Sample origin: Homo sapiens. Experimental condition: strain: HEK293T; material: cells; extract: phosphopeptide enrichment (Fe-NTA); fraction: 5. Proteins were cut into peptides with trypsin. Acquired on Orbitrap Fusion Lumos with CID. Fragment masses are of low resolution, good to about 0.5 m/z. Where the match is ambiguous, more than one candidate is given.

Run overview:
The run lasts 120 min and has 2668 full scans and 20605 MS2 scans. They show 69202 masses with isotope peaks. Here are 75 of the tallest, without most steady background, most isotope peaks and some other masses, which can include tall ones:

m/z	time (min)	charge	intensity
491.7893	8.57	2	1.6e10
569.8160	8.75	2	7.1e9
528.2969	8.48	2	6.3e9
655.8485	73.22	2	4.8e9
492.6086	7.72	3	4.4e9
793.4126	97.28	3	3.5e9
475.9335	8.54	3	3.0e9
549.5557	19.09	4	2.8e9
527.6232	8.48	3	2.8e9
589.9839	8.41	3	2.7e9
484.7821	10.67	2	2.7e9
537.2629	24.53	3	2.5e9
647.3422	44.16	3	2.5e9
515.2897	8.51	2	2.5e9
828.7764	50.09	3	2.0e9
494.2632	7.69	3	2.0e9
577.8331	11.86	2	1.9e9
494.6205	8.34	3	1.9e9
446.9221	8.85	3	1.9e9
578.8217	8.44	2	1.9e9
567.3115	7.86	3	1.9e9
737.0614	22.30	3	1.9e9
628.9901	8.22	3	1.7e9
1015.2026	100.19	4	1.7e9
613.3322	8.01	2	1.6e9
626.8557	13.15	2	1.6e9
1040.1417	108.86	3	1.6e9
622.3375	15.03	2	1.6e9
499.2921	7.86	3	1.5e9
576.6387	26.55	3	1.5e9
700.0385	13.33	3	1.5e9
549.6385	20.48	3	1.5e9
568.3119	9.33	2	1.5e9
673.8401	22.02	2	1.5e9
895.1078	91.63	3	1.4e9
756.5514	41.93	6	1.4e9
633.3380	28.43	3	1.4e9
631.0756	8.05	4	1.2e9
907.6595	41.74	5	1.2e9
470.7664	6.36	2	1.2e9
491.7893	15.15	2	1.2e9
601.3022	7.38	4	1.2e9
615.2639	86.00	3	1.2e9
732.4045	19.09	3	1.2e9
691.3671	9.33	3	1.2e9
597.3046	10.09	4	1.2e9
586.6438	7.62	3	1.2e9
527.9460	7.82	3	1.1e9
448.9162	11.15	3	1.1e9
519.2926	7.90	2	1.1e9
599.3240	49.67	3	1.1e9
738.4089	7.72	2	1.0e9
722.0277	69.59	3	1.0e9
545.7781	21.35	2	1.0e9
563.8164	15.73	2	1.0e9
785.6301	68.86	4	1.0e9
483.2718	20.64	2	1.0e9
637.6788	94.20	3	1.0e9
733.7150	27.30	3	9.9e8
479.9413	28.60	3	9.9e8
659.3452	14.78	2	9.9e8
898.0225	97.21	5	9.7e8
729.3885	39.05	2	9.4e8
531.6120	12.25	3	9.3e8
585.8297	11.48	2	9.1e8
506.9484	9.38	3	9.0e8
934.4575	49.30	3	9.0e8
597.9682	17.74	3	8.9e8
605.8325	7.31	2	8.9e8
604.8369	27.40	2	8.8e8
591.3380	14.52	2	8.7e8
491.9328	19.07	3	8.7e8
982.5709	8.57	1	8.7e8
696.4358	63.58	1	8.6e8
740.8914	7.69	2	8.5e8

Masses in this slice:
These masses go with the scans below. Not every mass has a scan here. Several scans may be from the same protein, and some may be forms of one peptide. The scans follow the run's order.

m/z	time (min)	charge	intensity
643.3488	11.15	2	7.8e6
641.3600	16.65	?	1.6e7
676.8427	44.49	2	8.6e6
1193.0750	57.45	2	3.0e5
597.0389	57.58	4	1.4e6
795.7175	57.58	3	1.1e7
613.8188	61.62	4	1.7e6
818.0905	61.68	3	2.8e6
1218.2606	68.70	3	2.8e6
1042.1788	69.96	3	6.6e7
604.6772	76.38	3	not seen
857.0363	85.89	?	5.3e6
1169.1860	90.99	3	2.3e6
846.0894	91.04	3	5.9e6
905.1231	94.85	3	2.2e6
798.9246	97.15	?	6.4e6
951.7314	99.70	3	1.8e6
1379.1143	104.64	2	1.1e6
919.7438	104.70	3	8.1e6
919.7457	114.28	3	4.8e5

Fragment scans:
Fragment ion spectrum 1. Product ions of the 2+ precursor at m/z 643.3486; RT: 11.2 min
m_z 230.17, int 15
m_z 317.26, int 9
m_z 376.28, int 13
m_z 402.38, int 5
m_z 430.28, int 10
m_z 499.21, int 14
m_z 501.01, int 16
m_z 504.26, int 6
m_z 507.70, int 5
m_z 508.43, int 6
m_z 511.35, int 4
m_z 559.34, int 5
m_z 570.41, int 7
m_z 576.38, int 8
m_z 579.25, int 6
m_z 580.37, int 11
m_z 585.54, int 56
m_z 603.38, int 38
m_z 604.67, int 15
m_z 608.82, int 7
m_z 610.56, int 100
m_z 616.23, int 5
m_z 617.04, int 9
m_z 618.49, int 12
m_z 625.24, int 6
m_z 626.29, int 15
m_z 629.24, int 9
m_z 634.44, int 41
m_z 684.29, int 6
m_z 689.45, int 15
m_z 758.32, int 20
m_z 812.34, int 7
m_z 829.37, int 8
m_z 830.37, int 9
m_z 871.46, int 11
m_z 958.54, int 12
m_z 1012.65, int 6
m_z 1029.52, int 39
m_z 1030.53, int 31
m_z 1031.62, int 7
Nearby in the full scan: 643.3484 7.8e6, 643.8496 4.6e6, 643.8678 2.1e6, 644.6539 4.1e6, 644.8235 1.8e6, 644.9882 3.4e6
Interpretation: [TMT6plex]-SIS[Phospho]ANQK[TMT6plex]
Probability: 99%
From: Serine/threonine-protein kinase MARK1 (MARK1, Q9P0L2)
Marked peaks: b1 (317.26); y1 (376.28); a2 (402.38); b2 (430.28); b3-H3PO4 (499.21); y2 (504.26); b4-H3PO4 (570.41); b3-H2O (579.25); y3 (618.49); p-H2O^2 (634.44); b5-H3PO4 (684.29); y4 (689.45); y5-H3PO4 (758.32); b6-H3PO4 (812.34); y6-H3PO4 (871.46)

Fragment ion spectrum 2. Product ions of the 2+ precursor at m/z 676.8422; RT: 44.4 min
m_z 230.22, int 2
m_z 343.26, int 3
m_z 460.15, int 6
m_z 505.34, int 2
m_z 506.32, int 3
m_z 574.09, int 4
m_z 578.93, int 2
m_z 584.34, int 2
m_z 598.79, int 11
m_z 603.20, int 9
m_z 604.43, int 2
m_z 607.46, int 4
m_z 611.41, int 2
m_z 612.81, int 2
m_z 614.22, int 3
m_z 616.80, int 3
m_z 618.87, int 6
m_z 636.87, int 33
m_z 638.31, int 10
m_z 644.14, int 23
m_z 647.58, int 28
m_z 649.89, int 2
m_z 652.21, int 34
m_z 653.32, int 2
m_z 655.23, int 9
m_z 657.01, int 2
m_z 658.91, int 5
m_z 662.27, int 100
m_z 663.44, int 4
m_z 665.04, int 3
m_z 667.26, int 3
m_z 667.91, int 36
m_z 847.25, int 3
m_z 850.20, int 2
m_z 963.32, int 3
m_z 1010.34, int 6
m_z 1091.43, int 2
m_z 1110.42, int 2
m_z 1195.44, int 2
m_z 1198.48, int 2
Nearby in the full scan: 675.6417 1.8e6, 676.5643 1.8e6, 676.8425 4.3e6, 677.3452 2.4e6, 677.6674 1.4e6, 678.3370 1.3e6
Interpretation: [TMT6plex]-LYTY[Phospho]IQSR
Probability: 90%
From: Dual specificity tyrosine-phosphorylation-regulated kinase 3 (DYRK3, O43781)
Marked peaks: b1 (343.26); b2 (506.32); b3 (607.46); p-H2O^2 (667.91); y6 (847.25); b5 (963.32); y7 (1010.34); b6 (1091.43)

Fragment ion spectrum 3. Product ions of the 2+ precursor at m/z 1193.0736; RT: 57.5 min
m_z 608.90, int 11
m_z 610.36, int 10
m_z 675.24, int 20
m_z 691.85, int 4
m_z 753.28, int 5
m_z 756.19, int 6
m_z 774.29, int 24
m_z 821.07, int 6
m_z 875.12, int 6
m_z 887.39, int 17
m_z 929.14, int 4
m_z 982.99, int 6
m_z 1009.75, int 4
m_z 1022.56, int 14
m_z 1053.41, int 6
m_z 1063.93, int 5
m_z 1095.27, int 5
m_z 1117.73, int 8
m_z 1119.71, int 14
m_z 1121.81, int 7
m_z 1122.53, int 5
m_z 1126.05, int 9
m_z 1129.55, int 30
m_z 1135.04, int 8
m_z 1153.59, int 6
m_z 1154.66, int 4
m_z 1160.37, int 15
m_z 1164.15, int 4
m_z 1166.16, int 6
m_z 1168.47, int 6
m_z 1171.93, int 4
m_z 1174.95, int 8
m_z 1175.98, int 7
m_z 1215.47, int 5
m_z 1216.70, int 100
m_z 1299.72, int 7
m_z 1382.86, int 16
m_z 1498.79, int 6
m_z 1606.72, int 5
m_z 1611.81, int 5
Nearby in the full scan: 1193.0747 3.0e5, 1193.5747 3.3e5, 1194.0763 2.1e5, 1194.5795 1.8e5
Interpretation: [Acetyl]-SSDASQGVITT[Phospho]PPPPSMPHK[TMT6plex]
Probability: 85%
From: Gamma-adducin (ADD3, Q9UEY8)
Marked peaks: y3 (610.36); b7 (675.24); b8-H2O (756.19); b8 (774.29); b9 (887.39); y16-H2O^2 (982.99); y7 (1022.56); y8 or y19-H2O^2 (1119.71); b12-H3PO4 (1168.47); y9 (1216.70); y10-H3PO4 (1299.72); y11 (1498.79); y12 (1611.81)

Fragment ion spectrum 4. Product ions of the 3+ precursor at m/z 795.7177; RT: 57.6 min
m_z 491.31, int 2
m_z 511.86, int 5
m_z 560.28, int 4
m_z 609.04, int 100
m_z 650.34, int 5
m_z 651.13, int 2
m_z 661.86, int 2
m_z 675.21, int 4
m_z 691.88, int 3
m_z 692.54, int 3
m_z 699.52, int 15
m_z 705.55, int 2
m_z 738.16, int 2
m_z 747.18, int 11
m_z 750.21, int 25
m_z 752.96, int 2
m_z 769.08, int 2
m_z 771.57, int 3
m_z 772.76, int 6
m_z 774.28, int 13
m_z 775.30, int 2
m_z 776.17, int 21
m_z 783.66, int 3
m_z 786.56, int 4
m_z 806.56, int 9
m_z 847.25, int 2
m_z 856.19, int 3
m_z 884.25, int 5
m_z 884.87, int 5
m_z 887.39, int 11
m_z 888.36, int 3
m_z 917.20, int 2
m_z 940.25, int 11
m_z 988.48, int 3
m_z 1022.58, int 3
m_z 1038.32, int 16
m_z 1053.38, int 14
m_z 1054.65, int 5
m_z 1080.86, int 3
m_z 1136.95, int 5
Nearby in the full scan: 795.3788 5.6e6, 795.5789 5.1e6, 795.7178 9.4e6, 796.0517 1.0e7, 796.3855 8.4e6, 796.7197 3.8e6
Same neutral mass as scan 3, in a different charge state and at about the same time. Recurring here: that scan's b7, b8, b9 and y7.
Interpretation: [Acetyl]-SSDASQGVITT[Phospho]PPPPSMPHK[TMT6plex]
Probability: 90%
From: Gamma-adducin (ADD3, Q9UEY8)
Marked peaks: y9^2 (609.04); y10-H3PO4^2 (650.34); b7 (675.21); y10^2 (699.52); y11^2 (750.21); b8 (774.28); b8 isotope (775.30); y12^2 (806.56); y13^2 (856.19); b9 (887.39); b10 (988.48); y7 (1022.58)

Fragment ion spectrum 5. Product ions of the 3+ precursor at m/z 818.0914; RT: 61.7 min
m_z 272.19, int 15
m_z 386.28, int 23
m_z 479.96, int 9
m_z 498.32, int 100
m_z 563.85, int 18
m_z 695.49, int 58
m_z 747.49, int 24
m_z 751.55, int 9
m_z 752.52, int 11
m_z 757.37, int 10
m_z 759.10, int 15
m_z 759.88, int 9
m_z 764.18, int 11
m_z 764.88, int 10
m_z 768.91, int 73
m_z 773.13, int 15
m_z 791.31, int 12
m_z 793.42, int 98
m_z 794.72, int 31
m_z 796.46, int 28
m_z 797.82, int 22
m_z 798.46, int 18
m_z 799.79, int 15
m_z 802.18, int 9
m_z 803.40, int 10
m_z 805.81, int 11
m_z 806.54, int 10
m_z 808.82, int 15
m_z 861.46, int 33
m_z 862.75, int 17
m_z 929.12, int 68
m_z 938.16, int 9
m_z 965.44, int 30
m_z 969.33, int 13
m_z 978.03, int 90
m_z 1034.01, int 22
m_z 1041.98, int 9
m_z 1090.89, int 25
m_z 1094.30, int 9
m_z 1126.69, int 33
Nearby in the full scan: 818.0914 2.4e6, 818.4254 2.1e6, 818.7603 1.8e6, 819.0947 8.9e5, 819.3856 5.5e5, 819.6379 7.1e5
Interpretation: [TMT6plex]-RPPPLAPPAPPS[Phospho]PASPDPEPR
Probability: 90%
From: Undifferentiated embryonic cell transcription factor 1 (UTF1, Q5T230)
Marked peaks: y2 (272.19); b1 (386.28); b7^2 (479.96); y4 (498.32); b9^2 (563.85); b12-H3PO4^2 (695.49); y15-H3PO4^2 (747.49); b13^2 (793.42); y15^2 (796.46); b6 (861.46); b17-H3PO4^2 (929.12); y9 (965.44); b17^2 (978.03); y20^2 (1034.01); b19-H3PO4^2 (1041.98); b20-H3PO4^2 or b19^2 (1090.89); b9 (1126.69)

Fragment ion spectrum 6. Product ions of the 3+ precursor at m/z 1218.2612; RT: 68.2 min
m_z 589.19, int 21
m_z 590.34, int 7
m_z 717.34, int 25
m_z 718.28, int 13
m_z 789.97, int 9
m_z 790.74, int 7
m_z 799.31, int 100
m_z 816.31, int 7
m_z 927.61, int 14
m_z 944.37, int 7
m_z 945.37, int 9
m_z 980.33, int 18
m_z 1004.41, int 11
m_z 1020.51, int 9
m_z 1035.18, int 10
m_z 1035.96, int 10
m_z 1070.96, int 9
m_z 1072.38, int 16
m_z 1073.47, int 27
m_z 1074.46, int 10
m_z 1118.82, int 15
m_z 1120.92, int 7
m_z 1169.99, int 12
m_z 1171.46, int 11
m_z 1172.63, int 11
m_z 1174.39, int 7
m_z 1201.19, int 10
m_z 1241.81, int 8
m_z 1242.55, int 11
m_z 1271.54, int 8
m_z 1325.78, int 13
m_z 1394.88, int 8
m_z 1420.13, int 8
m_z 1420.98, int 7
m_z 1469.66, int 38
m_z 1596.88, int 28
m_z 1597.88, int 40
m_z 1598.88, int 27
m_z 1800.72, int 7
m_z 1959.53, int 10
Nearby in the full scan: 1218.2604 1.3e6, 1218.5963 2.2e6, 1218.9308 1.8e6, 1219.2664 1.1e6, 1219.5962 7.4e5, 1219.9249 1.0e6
Interpretation: [TMT6plex]-ASETVSEAS[Phospho]PGSTASQTGVPTQVVQQVQGTQQR
Probability: 55%
Not ruled out: [TMT6plex]-ASETVSEASPGS[Phospho]TASQTGVPTQVVQQVQGTQQR (confidence 10%)
From: MHC class II regulatory factor RFX1 (RFX1, P22670), if the peptide is right
Marked peaks (best match): y5 (589.19); y5 isotope (590.34); y6 or b5 (717.34); y7-NH3 or y14^2 (799.31); y7 (816.31); y17^2 (927.61); y8 (944.37); b19-H3PO4^2 (980.33); b8 (1004.41); y19^2 (1035.18); y20^2 (1070.96); y9 (1072.38); b9-H3PO4 (1073.47); b9-H3PO4 isotope (1074.46); b21-H2O^2 (1118.82); y21^2 (1120.92); b9 or y10 (1171.46); b24-H3PO4^2 (1242.55); b27-H3PO4^2 or y28-H3PO4^2 (1420.13); y29-H3PO4^2 (1469.66); y14 (1596.88)

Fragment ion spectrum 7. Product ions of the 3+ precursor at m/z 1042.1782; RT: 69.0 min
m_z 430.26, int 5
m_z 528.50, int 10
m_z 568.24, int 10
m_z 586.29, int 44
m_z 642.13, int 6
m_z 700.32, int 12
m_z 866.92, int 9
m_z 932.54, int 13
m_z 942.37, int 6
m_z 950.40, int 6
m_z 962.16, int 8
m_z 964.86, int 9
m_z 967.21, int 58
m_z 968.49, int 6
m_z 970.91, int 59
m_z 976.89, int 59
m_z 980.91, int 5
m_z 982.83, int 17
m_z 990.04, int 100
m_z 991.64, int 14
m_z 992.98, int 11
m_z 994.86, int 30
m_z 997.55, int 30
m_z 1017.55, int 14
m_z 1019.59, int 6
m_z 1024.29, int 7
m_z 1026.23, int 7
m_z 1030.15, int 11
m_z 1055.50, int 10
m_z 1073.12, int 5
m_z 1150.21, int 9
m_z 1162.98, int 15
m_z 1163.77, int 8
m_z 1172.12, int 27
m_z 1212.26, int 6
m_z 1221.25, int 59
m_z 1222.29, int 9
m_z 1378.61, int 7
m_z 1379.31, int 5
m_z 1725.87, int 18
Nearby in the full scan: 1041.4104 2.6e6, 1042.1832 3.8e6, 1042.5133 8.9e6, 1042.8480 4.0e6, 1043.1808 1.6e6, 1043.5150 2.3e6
Interpretation: [TMT6plex]-TVSS[Phospho]PPTS[Phospho]PRPGSAATVSASTSNIIPPR
Probability: 75%
Not ruled out: [TMT6plex]-TVS[Phospho]SPPTS[Phospho]PRPGSAATVSASTSNIIPPR (confidence 10%)
From: Signal recognition particle subunit SRP72 (SRP72, O76094)
Marked peaks (best match): b2 (430.26); y10^2 (528.50); b4-H3PO4 (586.29); b10^2 or b11-H3PO4^2 (700.32); y19-H2O^2 or y27^3 (932.54); b16^2 (942.37); y20-H2O^2 (980.91); b17-H2O^2 (982.83); y20^2 (990.04); y10 (1055.50); y24-H3PO4^2 (1172.12); y24-H2O^2 (1212.26); y24^2 (1221.25); y18 (1725.87)

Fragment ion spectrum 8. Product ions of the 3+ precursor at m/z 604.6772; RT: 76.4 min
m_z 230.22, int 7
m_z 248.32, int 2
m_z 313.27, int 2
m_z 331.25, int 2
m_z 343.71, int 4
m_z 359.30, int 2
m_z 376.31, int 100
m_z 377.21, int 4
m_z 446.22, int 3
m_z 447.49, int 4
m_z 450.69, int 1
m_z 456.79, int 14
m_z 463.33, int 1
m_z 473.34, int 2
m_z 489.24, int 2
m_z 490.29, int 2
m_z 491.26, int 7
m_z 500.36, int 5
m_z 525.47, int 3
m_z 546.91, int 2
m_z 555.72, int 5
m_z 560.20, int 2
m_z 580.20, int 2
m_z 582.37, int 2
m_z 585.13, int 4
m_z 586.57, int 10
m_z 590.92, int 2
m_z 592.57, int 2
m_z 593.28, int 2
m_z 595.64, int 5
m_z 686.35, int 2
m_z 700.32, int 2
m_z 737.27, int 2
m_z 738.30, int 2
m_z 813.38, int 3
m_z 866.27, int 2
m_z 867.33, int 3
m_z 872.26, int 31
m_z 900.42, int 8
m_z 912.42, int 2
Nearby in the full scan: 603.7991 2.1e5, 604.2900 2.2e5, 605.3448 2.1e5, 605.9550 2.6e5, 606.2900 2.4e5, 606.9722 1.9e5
Interpretation: [TMT6plex]-IEEVLSPEGS[Dehydrated]PSK[TMT6plex]
Probability: 80%
From: Gamma-adducin (ADD3, Q9UEY8), if the peptide is right
Marked peaks: y5^2 (343.71); y1 (376.31); y1 isotope (377.21); y2-NH3 (446.22); y7^2 (456.79); y8^2 (500.36); y5 (686.35); b4 (700.32); b5 (813.38); b6 (900.42); y7 (912.42)

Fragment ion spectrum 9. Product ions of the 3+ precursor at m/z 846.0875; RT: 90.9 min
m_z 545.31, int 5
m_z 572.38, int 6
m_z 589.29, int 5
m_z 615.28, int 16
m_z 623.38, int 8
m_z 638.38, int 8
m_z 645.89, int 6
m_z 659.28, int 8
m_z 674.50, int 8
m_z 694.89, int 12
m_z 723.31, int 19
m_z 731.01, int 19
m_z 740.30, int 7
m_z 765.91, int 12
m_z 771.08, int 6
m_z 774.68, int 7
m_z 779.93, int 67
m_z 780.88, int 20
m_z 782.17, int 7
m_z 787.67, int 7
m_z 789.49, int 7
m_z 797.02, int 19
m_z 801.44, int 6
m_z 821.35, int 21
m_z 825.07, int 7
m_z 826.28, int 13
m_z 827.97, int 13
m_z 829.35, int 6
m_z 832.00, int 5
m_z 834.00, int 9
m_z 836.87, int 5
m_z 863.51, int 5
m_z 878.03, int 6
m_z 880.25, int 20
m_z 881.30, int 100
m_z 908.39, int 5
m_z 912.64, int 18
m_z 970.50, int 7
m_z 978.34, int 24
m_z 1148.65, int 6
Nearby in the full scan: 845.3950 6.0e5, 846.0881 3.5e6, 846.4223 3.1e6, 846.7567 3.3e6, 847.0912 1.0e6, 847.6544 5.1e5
Interpretation: [TMT6plex]-RPAS[Phospho]PSALGELGLPVS[Phospho]PGSAQR
Probability: 80%
Not ruled out: [TMT6plex]-RPASPS[Phospho]ALGELGLPVS[Phospho]PGSAQR (confidence 5%)
From: Undifferentiated embryonic cell transcription factor 1 (UTF1, Q5T230)
Marked peaks (best match): b8^2 (545.31); b10-H3PO4^2 (589.29); y6 (615.28); b4-H3PO4 (623.38); b10^2 (638.38); b11-H3PO4^2 (645.89); b12-H3PO4^2 (674.50); b11^2 (694.89); b12^2 (723.31); b13-H3PO4^2 (731.01); b13^2 (779.93); y7 (782.17); b15^2 (878.03); y9-H3PO4 (880.25); y8 (881.30); y18^2 (908.39); b16-H3PO4^2 (912.64); y9 (978.34); y11 (1148.65)

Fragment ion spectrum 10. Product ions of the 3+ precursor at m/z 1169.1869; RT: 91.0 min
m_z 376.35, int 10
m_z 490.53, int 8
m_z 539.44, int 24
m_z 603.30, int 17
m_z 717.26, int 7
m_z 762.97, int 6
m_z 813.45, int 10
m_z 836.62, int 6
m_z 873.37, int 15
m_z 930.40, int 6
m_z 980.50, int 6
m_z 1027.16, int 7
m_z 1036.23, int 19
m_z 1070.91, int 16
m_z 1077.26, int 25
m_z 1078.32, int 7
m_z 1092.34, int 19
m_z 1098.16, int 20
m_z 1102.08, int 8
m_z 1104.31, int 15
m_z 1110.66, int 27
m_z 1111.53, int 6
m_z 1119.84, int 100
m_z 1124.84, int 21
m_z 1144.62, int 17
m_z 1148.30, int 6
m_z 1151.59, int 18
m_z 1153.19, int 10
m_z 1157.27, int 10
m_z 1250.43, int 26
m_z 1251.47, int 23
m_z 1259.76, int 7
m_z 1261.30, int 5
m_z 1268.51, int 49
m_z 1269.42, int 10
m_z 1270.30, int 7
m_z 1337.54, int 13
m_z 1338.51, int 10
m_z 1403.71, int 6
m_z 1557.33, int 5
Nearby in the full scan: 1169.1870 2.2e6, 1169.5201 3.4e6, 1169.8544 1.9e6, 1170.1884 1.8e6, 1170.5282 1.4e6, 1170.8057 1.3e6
Interpretation: [TMT6plex]-MQNNSS[Phospho]PSIS[Phospho]PNTSFTSDGSPS[Phospho]PLGGIK[TMT6plex]
Probability: 30%
Not ruled out: [TMT6plex]-MQNNSS[Phospho]PS[Phospho]ISPNTSFTSDGSPS[Phospho]PLGGIK[TMT6plex] (confidence 10%); [TMT6plex]-MQNNS[Phospho]SPSIS[Phospho]PNTSFTSDGSPS[Phospho]PLGGIK[TMT6plex] (confidence 10%); [TMT6plex]-MQNNSS[Phospho]PSISPNTSFTSDGS[Phospho]PS[Phospho]PLGGIK[TMT6plex] (confidence 5%)
From: 5'-3' exoribonuclease 2 (XRN2, Q9H0D6), if the peptide is right
Marked peaks (best match): y1 (376.35); y8-H3PO4^2 or y7^2 (490.53); y8^2 (539.44); y4 or b3 (603.30); b4 (717.26); y13^2 (762.97); y6 (813.45); y14^2 (836.62); b6-H3PO4 (873.37); y16^2 (930.40); y7 (980.50); y18-H2O^2 (1027.16); y18^2 (1036.23); y19-H3PO4^2 (1070.91); y19-H2O^2 (1110.66); y19^2 (1119.84); b9-H2O (1250.43); b9 (1268.51); b9 isotope (1269.42); b10-H3PO4 (1337.54); b10-H3PO4 isotope (1338.51)

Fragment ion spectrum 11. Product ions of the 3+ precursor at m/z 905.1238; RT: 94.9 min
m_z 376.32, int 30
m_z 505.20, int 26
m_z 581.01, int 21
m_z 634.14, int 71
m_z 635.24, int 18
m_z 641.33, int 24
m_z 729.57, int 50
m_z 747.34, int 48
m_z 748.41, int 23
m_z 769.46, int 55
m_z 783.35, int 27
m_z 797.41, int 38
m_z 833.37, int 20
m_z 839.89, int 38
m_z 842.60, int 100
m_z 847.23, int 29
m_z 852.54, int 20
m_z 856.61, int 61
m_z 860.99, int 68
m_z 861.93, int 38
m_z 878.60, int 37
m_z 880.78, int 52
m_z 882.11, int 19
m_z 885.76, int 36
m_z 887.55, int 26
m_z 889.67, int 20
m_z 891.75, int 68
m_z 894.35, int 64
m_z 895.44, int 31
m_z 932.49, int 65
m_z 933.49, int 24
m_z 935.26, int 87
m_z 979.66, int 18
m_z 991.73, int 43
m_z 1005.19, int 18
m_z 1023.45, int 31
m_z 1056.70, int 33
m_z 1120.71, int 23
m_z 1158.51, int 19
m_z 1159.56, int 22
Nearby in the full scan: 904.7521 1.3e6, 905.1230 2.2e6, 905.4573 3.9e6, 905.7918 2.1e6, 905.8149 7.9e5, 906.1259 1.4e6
Interpretation: [TMT6plex]-VNVVQYPELS[Phospho]DHEFIEEK[TMT6plex]
Probability: 99%
From: Anaphase-promoting complex subunit 1 (ANAPC1, Q9H1A4)
Marked peaks: y1 (376.32); y2 (505.20); y7^2 (581.01); y3 (634.14); y3 isotope (635.24); b4 (641.33); y4 (747.34); y4 isotope (748.41); b5 (769.46); y11^2 or y12-H3PO4^2 (842.60); y12^2 (891.75); y5 (894.35); y5 isotope (895.44); b6 (932.49); b6 isotope (933.49); b14-H3PO4^2 (935.26); b15-H3PO4^2 (991.73); y6 (1023.45); b17-H3PO4^2 (1120.71); b8 (1158.51)

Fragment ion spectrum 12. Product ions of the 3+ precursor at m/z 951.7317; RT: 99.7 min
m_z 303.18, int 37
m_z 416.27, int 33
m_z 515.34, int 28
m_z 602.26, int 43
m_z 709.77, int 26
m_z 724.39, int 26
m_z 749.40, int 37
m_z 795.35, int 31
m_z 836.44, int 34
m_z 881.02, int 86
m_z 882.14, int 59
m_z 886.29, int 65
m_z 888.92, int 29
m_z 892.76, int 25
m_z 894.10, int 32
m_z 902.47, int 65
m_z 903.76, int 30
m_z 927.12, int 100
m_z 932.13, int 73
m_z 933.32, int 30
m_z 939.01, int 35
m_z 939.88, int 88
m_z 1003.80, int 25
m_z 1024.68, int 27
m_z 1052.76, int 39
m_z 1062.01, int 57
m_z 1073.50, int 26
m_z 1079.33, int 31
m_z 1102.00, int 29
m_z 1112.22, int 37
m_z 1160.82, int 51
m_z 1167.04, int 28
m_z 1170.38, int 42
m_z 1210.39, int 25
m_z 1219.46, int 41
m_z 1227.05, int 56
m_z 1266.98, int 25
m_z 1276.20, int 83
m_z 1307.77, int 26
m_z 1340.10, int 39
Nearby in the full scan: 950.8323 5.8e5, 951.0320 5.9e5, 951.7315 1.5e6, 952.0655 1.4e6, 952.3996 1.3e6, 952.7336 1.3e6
Interpretation: [TMT6plex]-FSFLAS[Phospho]DT[Phospho]EEEEENSSM[Oxidation]VLGAR
Probability: 85%
From: Histone-lysine N-methyltransferase SETD1A (SETD1A, O15047)
Marked peaks: y3 (303.18); y4 (416.27); y5 (515.34); b10-H3PO4^2 (709.77); b4 (724.39); y7 (749.40); b5 (795.35); y8 (836.44); y15^2 (888.92); b15-H3PO4^2 (1003.80); b15^2 (1052.76); y10 (1079.33); b17^2 or b18-H3PO4^2 (1170.38); b18-H2O^2 (1210.39); b18^2 (1219.46); b19-H3PO4^2 (1227.05); b19-H2O^2 (1266.98); b19^2 (1276.20); b21^2 (1340.10)

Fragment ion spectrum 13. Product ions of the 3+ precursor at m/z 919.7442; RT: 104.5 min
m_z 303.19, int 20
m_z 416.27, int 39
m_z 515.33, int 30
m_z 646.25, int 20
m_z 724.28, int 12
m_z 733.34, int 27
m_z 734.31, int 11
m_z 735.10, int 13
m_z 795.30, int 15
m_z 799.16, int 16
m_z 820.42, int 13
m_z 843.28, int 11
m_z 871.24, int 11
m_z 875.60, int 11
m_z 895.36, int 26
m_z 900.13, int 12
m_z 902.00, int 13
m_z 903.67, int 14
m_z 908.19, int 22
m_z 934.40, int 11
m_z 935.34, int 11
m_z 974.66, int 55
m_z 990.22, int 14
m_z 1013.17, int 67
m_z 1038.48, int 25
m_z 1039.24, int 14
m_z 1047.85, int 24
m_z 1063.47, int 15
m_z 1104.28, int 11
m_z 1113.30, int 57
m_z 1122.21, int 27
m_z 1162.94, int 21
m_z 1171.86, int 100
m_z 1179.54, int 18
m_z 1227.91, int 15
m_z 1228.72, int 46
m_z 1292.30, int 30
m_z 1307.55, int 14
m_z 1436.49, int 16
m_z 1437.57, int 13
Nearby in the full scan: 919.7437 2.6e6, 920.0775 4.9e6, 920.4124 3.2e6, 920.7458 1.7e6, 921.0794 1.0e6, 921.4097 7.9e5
Relative to scan 12, the neutral mass is about 95.96 Da lighter. Recurring here: that scan's b4, b5, y3, y4 and y5. Moved by the same mass, divided by the ion's charge: scan 12's b18^2 to 1171.86, b19^2 to 1227.91, b21^2 to 1292.30.
Interpretation: [TMT6plex]-FSFLAS[Phospho]DTEEEEENSSMVLGAR
Probability: 70%
Not ruled out: [TMT6plex]-FSFLASDT[Phospho]EEEEENSSMVLGAR (confidence 20%); [TMT6plex]-FS[Phospho]FLASDTEEEEENSSMVLGAR (confidence 5%)
From: Histone-lysine N-methyltransferase SETD1A (SETD1A, O15047)
Marked peaks (best match): y3 (303.19); y4 (416.27); y5 (515.33); y6 (646.25); b4 (724.28); y7 (733.34); b5 (795.30); b12-H3PO4^2 (799.16); y8 (820.42); y9 (934.40); b15^2 (1013.17); y10 (1063.47); b17-H2O^2 (1113.30); b17^2 or b18-H3PO4^2 (1122.21); b18^2 (1171.86); b19-H3PO4^2 (1179.54); b19^2 (1227.91); b21^2 (1292.30); b9 (1307.55); b10 (1436.49); b10 isotope (1437.57)

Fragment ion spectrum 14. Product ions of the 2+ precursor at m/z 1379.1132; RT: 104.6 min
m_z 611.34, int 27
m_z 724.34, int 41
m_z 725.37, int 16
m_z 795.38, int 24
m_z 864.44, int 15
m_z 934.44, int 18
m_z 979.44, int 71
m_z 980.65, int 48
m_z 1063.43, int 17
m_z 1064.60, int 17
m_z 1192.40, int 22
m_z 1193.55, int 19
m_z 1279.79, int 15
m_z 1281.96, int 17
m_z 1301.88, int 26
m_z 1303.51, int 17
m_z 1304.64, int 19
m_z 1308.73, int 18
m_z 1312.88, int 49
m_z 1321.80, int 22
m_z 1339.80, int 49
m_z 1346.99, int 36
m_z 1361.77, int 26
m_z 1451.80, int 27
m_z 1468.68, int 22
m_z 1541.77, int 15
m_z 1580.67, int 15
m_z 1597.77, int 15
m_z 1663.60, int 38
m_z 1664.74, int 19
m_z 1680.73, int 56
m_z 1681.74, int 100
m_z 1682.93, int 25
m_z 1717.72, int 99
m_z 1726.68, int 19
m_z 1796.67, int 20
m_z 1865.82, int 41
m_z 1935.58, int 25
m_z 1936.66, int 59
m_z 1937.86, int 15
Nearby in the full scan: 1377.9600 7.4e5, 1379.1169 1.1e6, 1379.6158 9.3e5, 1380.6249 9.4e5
Interpretation: [TMT6plex]-FSFLAS[Phospho]DTEEEEENSSMVLGAR
Probability: 95%
Not ruled out: [TMT6plex]-FSFLASDT[Phospho]EEEEENSSMVLGAR (confidence 5%)
From: Histone-lysine N-methyltransferase SETD1A (SETD1A, O15047)
Marked peaks (best match): b3 (611.34); b4 (724.34); b4 isotope (725.37); b5 (795.38); b6-H3PO4 (864.44); y9 (934.44); b7-H3PO4 (979.44); y10 (1063.43); y11 (1192.40); y11 isotope (1193.55); y12-H2O (1303.51); y12-NH3 (1304.64); y15 (1680.73)

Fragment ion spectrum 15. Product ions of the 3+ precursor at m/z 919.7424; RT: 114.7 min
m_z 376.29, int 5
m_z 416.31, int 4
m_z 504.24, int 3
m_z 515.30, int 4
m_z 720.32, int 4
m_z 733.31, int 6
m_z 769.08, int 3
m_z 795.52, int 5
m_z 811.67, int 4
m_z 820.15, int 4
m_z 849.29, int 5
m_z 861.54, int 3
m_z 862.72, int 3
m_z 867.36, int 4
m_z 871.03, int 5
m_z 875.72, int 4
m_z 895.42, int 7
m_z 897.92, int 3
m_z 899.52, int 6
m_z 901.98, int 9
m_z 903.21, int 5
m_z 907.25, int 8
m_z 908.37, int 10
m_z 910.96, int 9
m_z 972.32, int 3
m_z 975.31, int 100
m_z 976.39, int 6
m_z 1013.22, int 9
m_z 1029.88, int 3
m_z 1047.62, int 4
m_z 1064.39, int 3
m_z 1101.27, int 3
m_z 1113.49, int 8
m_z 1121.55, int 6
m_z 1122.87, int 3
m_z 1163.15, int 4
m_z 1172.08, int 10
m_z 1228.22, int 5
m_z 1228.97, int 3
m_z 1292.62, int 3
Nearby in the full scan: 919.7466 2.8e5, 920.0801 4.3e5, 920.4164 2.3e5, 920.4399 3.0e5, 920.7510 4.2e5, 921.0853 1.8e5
Interpretation: [TMT6plex]-FSFLAS[Phospho]DTEEEEENSSMVLGAR
Probability: 35%
Not ruled out: [TMT6plex]-FSFLASDTEEEEENS[Phospho]SMVLGAR (confidence 30%); [TMT6plex]-FSFLASDT[Phospho]EEEEENSSMVLGAR (confidence 15%); [TMT6plex]-FS[Phospho]FLASDTEEEEENSSMVLGAR (confidence 5%)
From: Histone-lysine N-methyltransferase SETD1A (SETD1A, O15047)
Marked peaks (best match): y4 (416.31); y5 (515.30); y7 (733.31); b5 (795.52); b15^2 (1013.22); b19^2 (1228.22)

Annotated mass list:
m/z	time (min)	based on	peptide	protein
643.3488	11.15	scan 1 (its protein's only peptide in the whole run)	[TMT6plex]-SIS[Phospho]ANQK[TMT6plex]	MARK1 (rests on one peptide)
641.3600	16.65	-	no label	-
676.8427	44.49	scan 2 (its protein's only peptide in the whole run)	[TMT6plex]-LYTY[Phospho]IQSR	DYRK3 (rests on one peptide)
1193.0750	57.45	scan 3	[Acetyl]-SSDASQGVITT[Phospho]PPPPSMPHK[TMT6plex]	ADD3
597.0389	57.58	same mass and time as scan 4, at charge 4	[Acetyl]-SSDASQGVITT[Phospho]PPPPSMPHK[TMT6plex]	ADD3
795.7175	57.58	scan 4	[Acetyl]-SSDASQGVITT[Phospho]PPPPSMPHK[TMT6plex]	ADD3
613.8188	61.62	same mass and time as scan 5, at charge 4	[TMT6plex]-RPPPLAPPAPPS[Phospho]PASPDPEPR	UTF1
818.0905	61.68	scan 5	[TMT6plex]-RPPPLAPPAPPS[Phospho]PASPDPEPR	UTF1
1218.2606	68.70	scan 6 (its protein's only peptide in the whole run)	[TMT6plex]-ASETVSEAS[Phospho]PGSTASQTGVPTQVVQQVQGTQQR (uncertain)	RFX1, if the peptide is right (rests on one peptide)
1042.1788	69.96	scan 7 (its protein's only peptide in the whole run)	[TMT6plex]-TVSS[Phospho]PPTS[Phospho]PRPGSAATVSASTSNIIPPR (site uncertain)	SRP72 (rests on one peptide)
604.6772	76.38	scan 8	[TMT6plex]-IEEVLSPEGS[Dehydrated]PSK[TMT6plex] (uncertain)	ADD3, if the peptide is right
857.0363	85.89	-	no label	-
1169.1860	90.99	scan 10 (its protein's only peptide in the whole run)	[TMT6plex]-MQNNSS[Phospho]PSIS[Phospho]PNTSFTSDGSPS[Phospho]PLGGIK[TMT6plex] (only a guess)	XRN2, if the peptide is right (rests on one peptide)
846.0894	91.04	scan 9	[TMT6plex]-RPAS[Phospho]PSALGELGLPVS[Phospho]PGSAQR (site uncertain)	UTF1
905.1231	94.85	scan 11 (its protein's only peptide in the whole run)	[TMT6plex]-VNVVQYPELS[Phospho]DHEFIEEK[TMT6plex]	ANAPC1 (rests on one peptide)
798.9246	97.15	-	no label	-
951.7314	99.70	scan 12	[TMT6plex]-FSFLAS[Phospho]DT[Phospho]EEEEENSSM[Oxidation]VLGAR	SETD1A
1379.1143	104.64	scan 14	[TMT6plex]-FSFLAS[Phospho]DTEEEEENSSMVLGAR (site uncertain)	SETD1A
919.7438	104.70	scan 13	[TMT6plex]-FSFLAS[Phospho]DTEEEEENSSMVLGAR (site uncertain)	SETD1A
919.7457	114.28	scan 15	[TMT6plex]-FSFLAS[Phospho]DTEEEEENSSMVLGAR (site uncertain)	SETD1A

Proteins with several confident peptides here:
- Scans 5 and 9: 2 peptides of Undifferentiated embryonic cell transcription factor 1 (UTF1, Q5T230). These scans cover residues 7-27 and 39-60 of its 341 residues.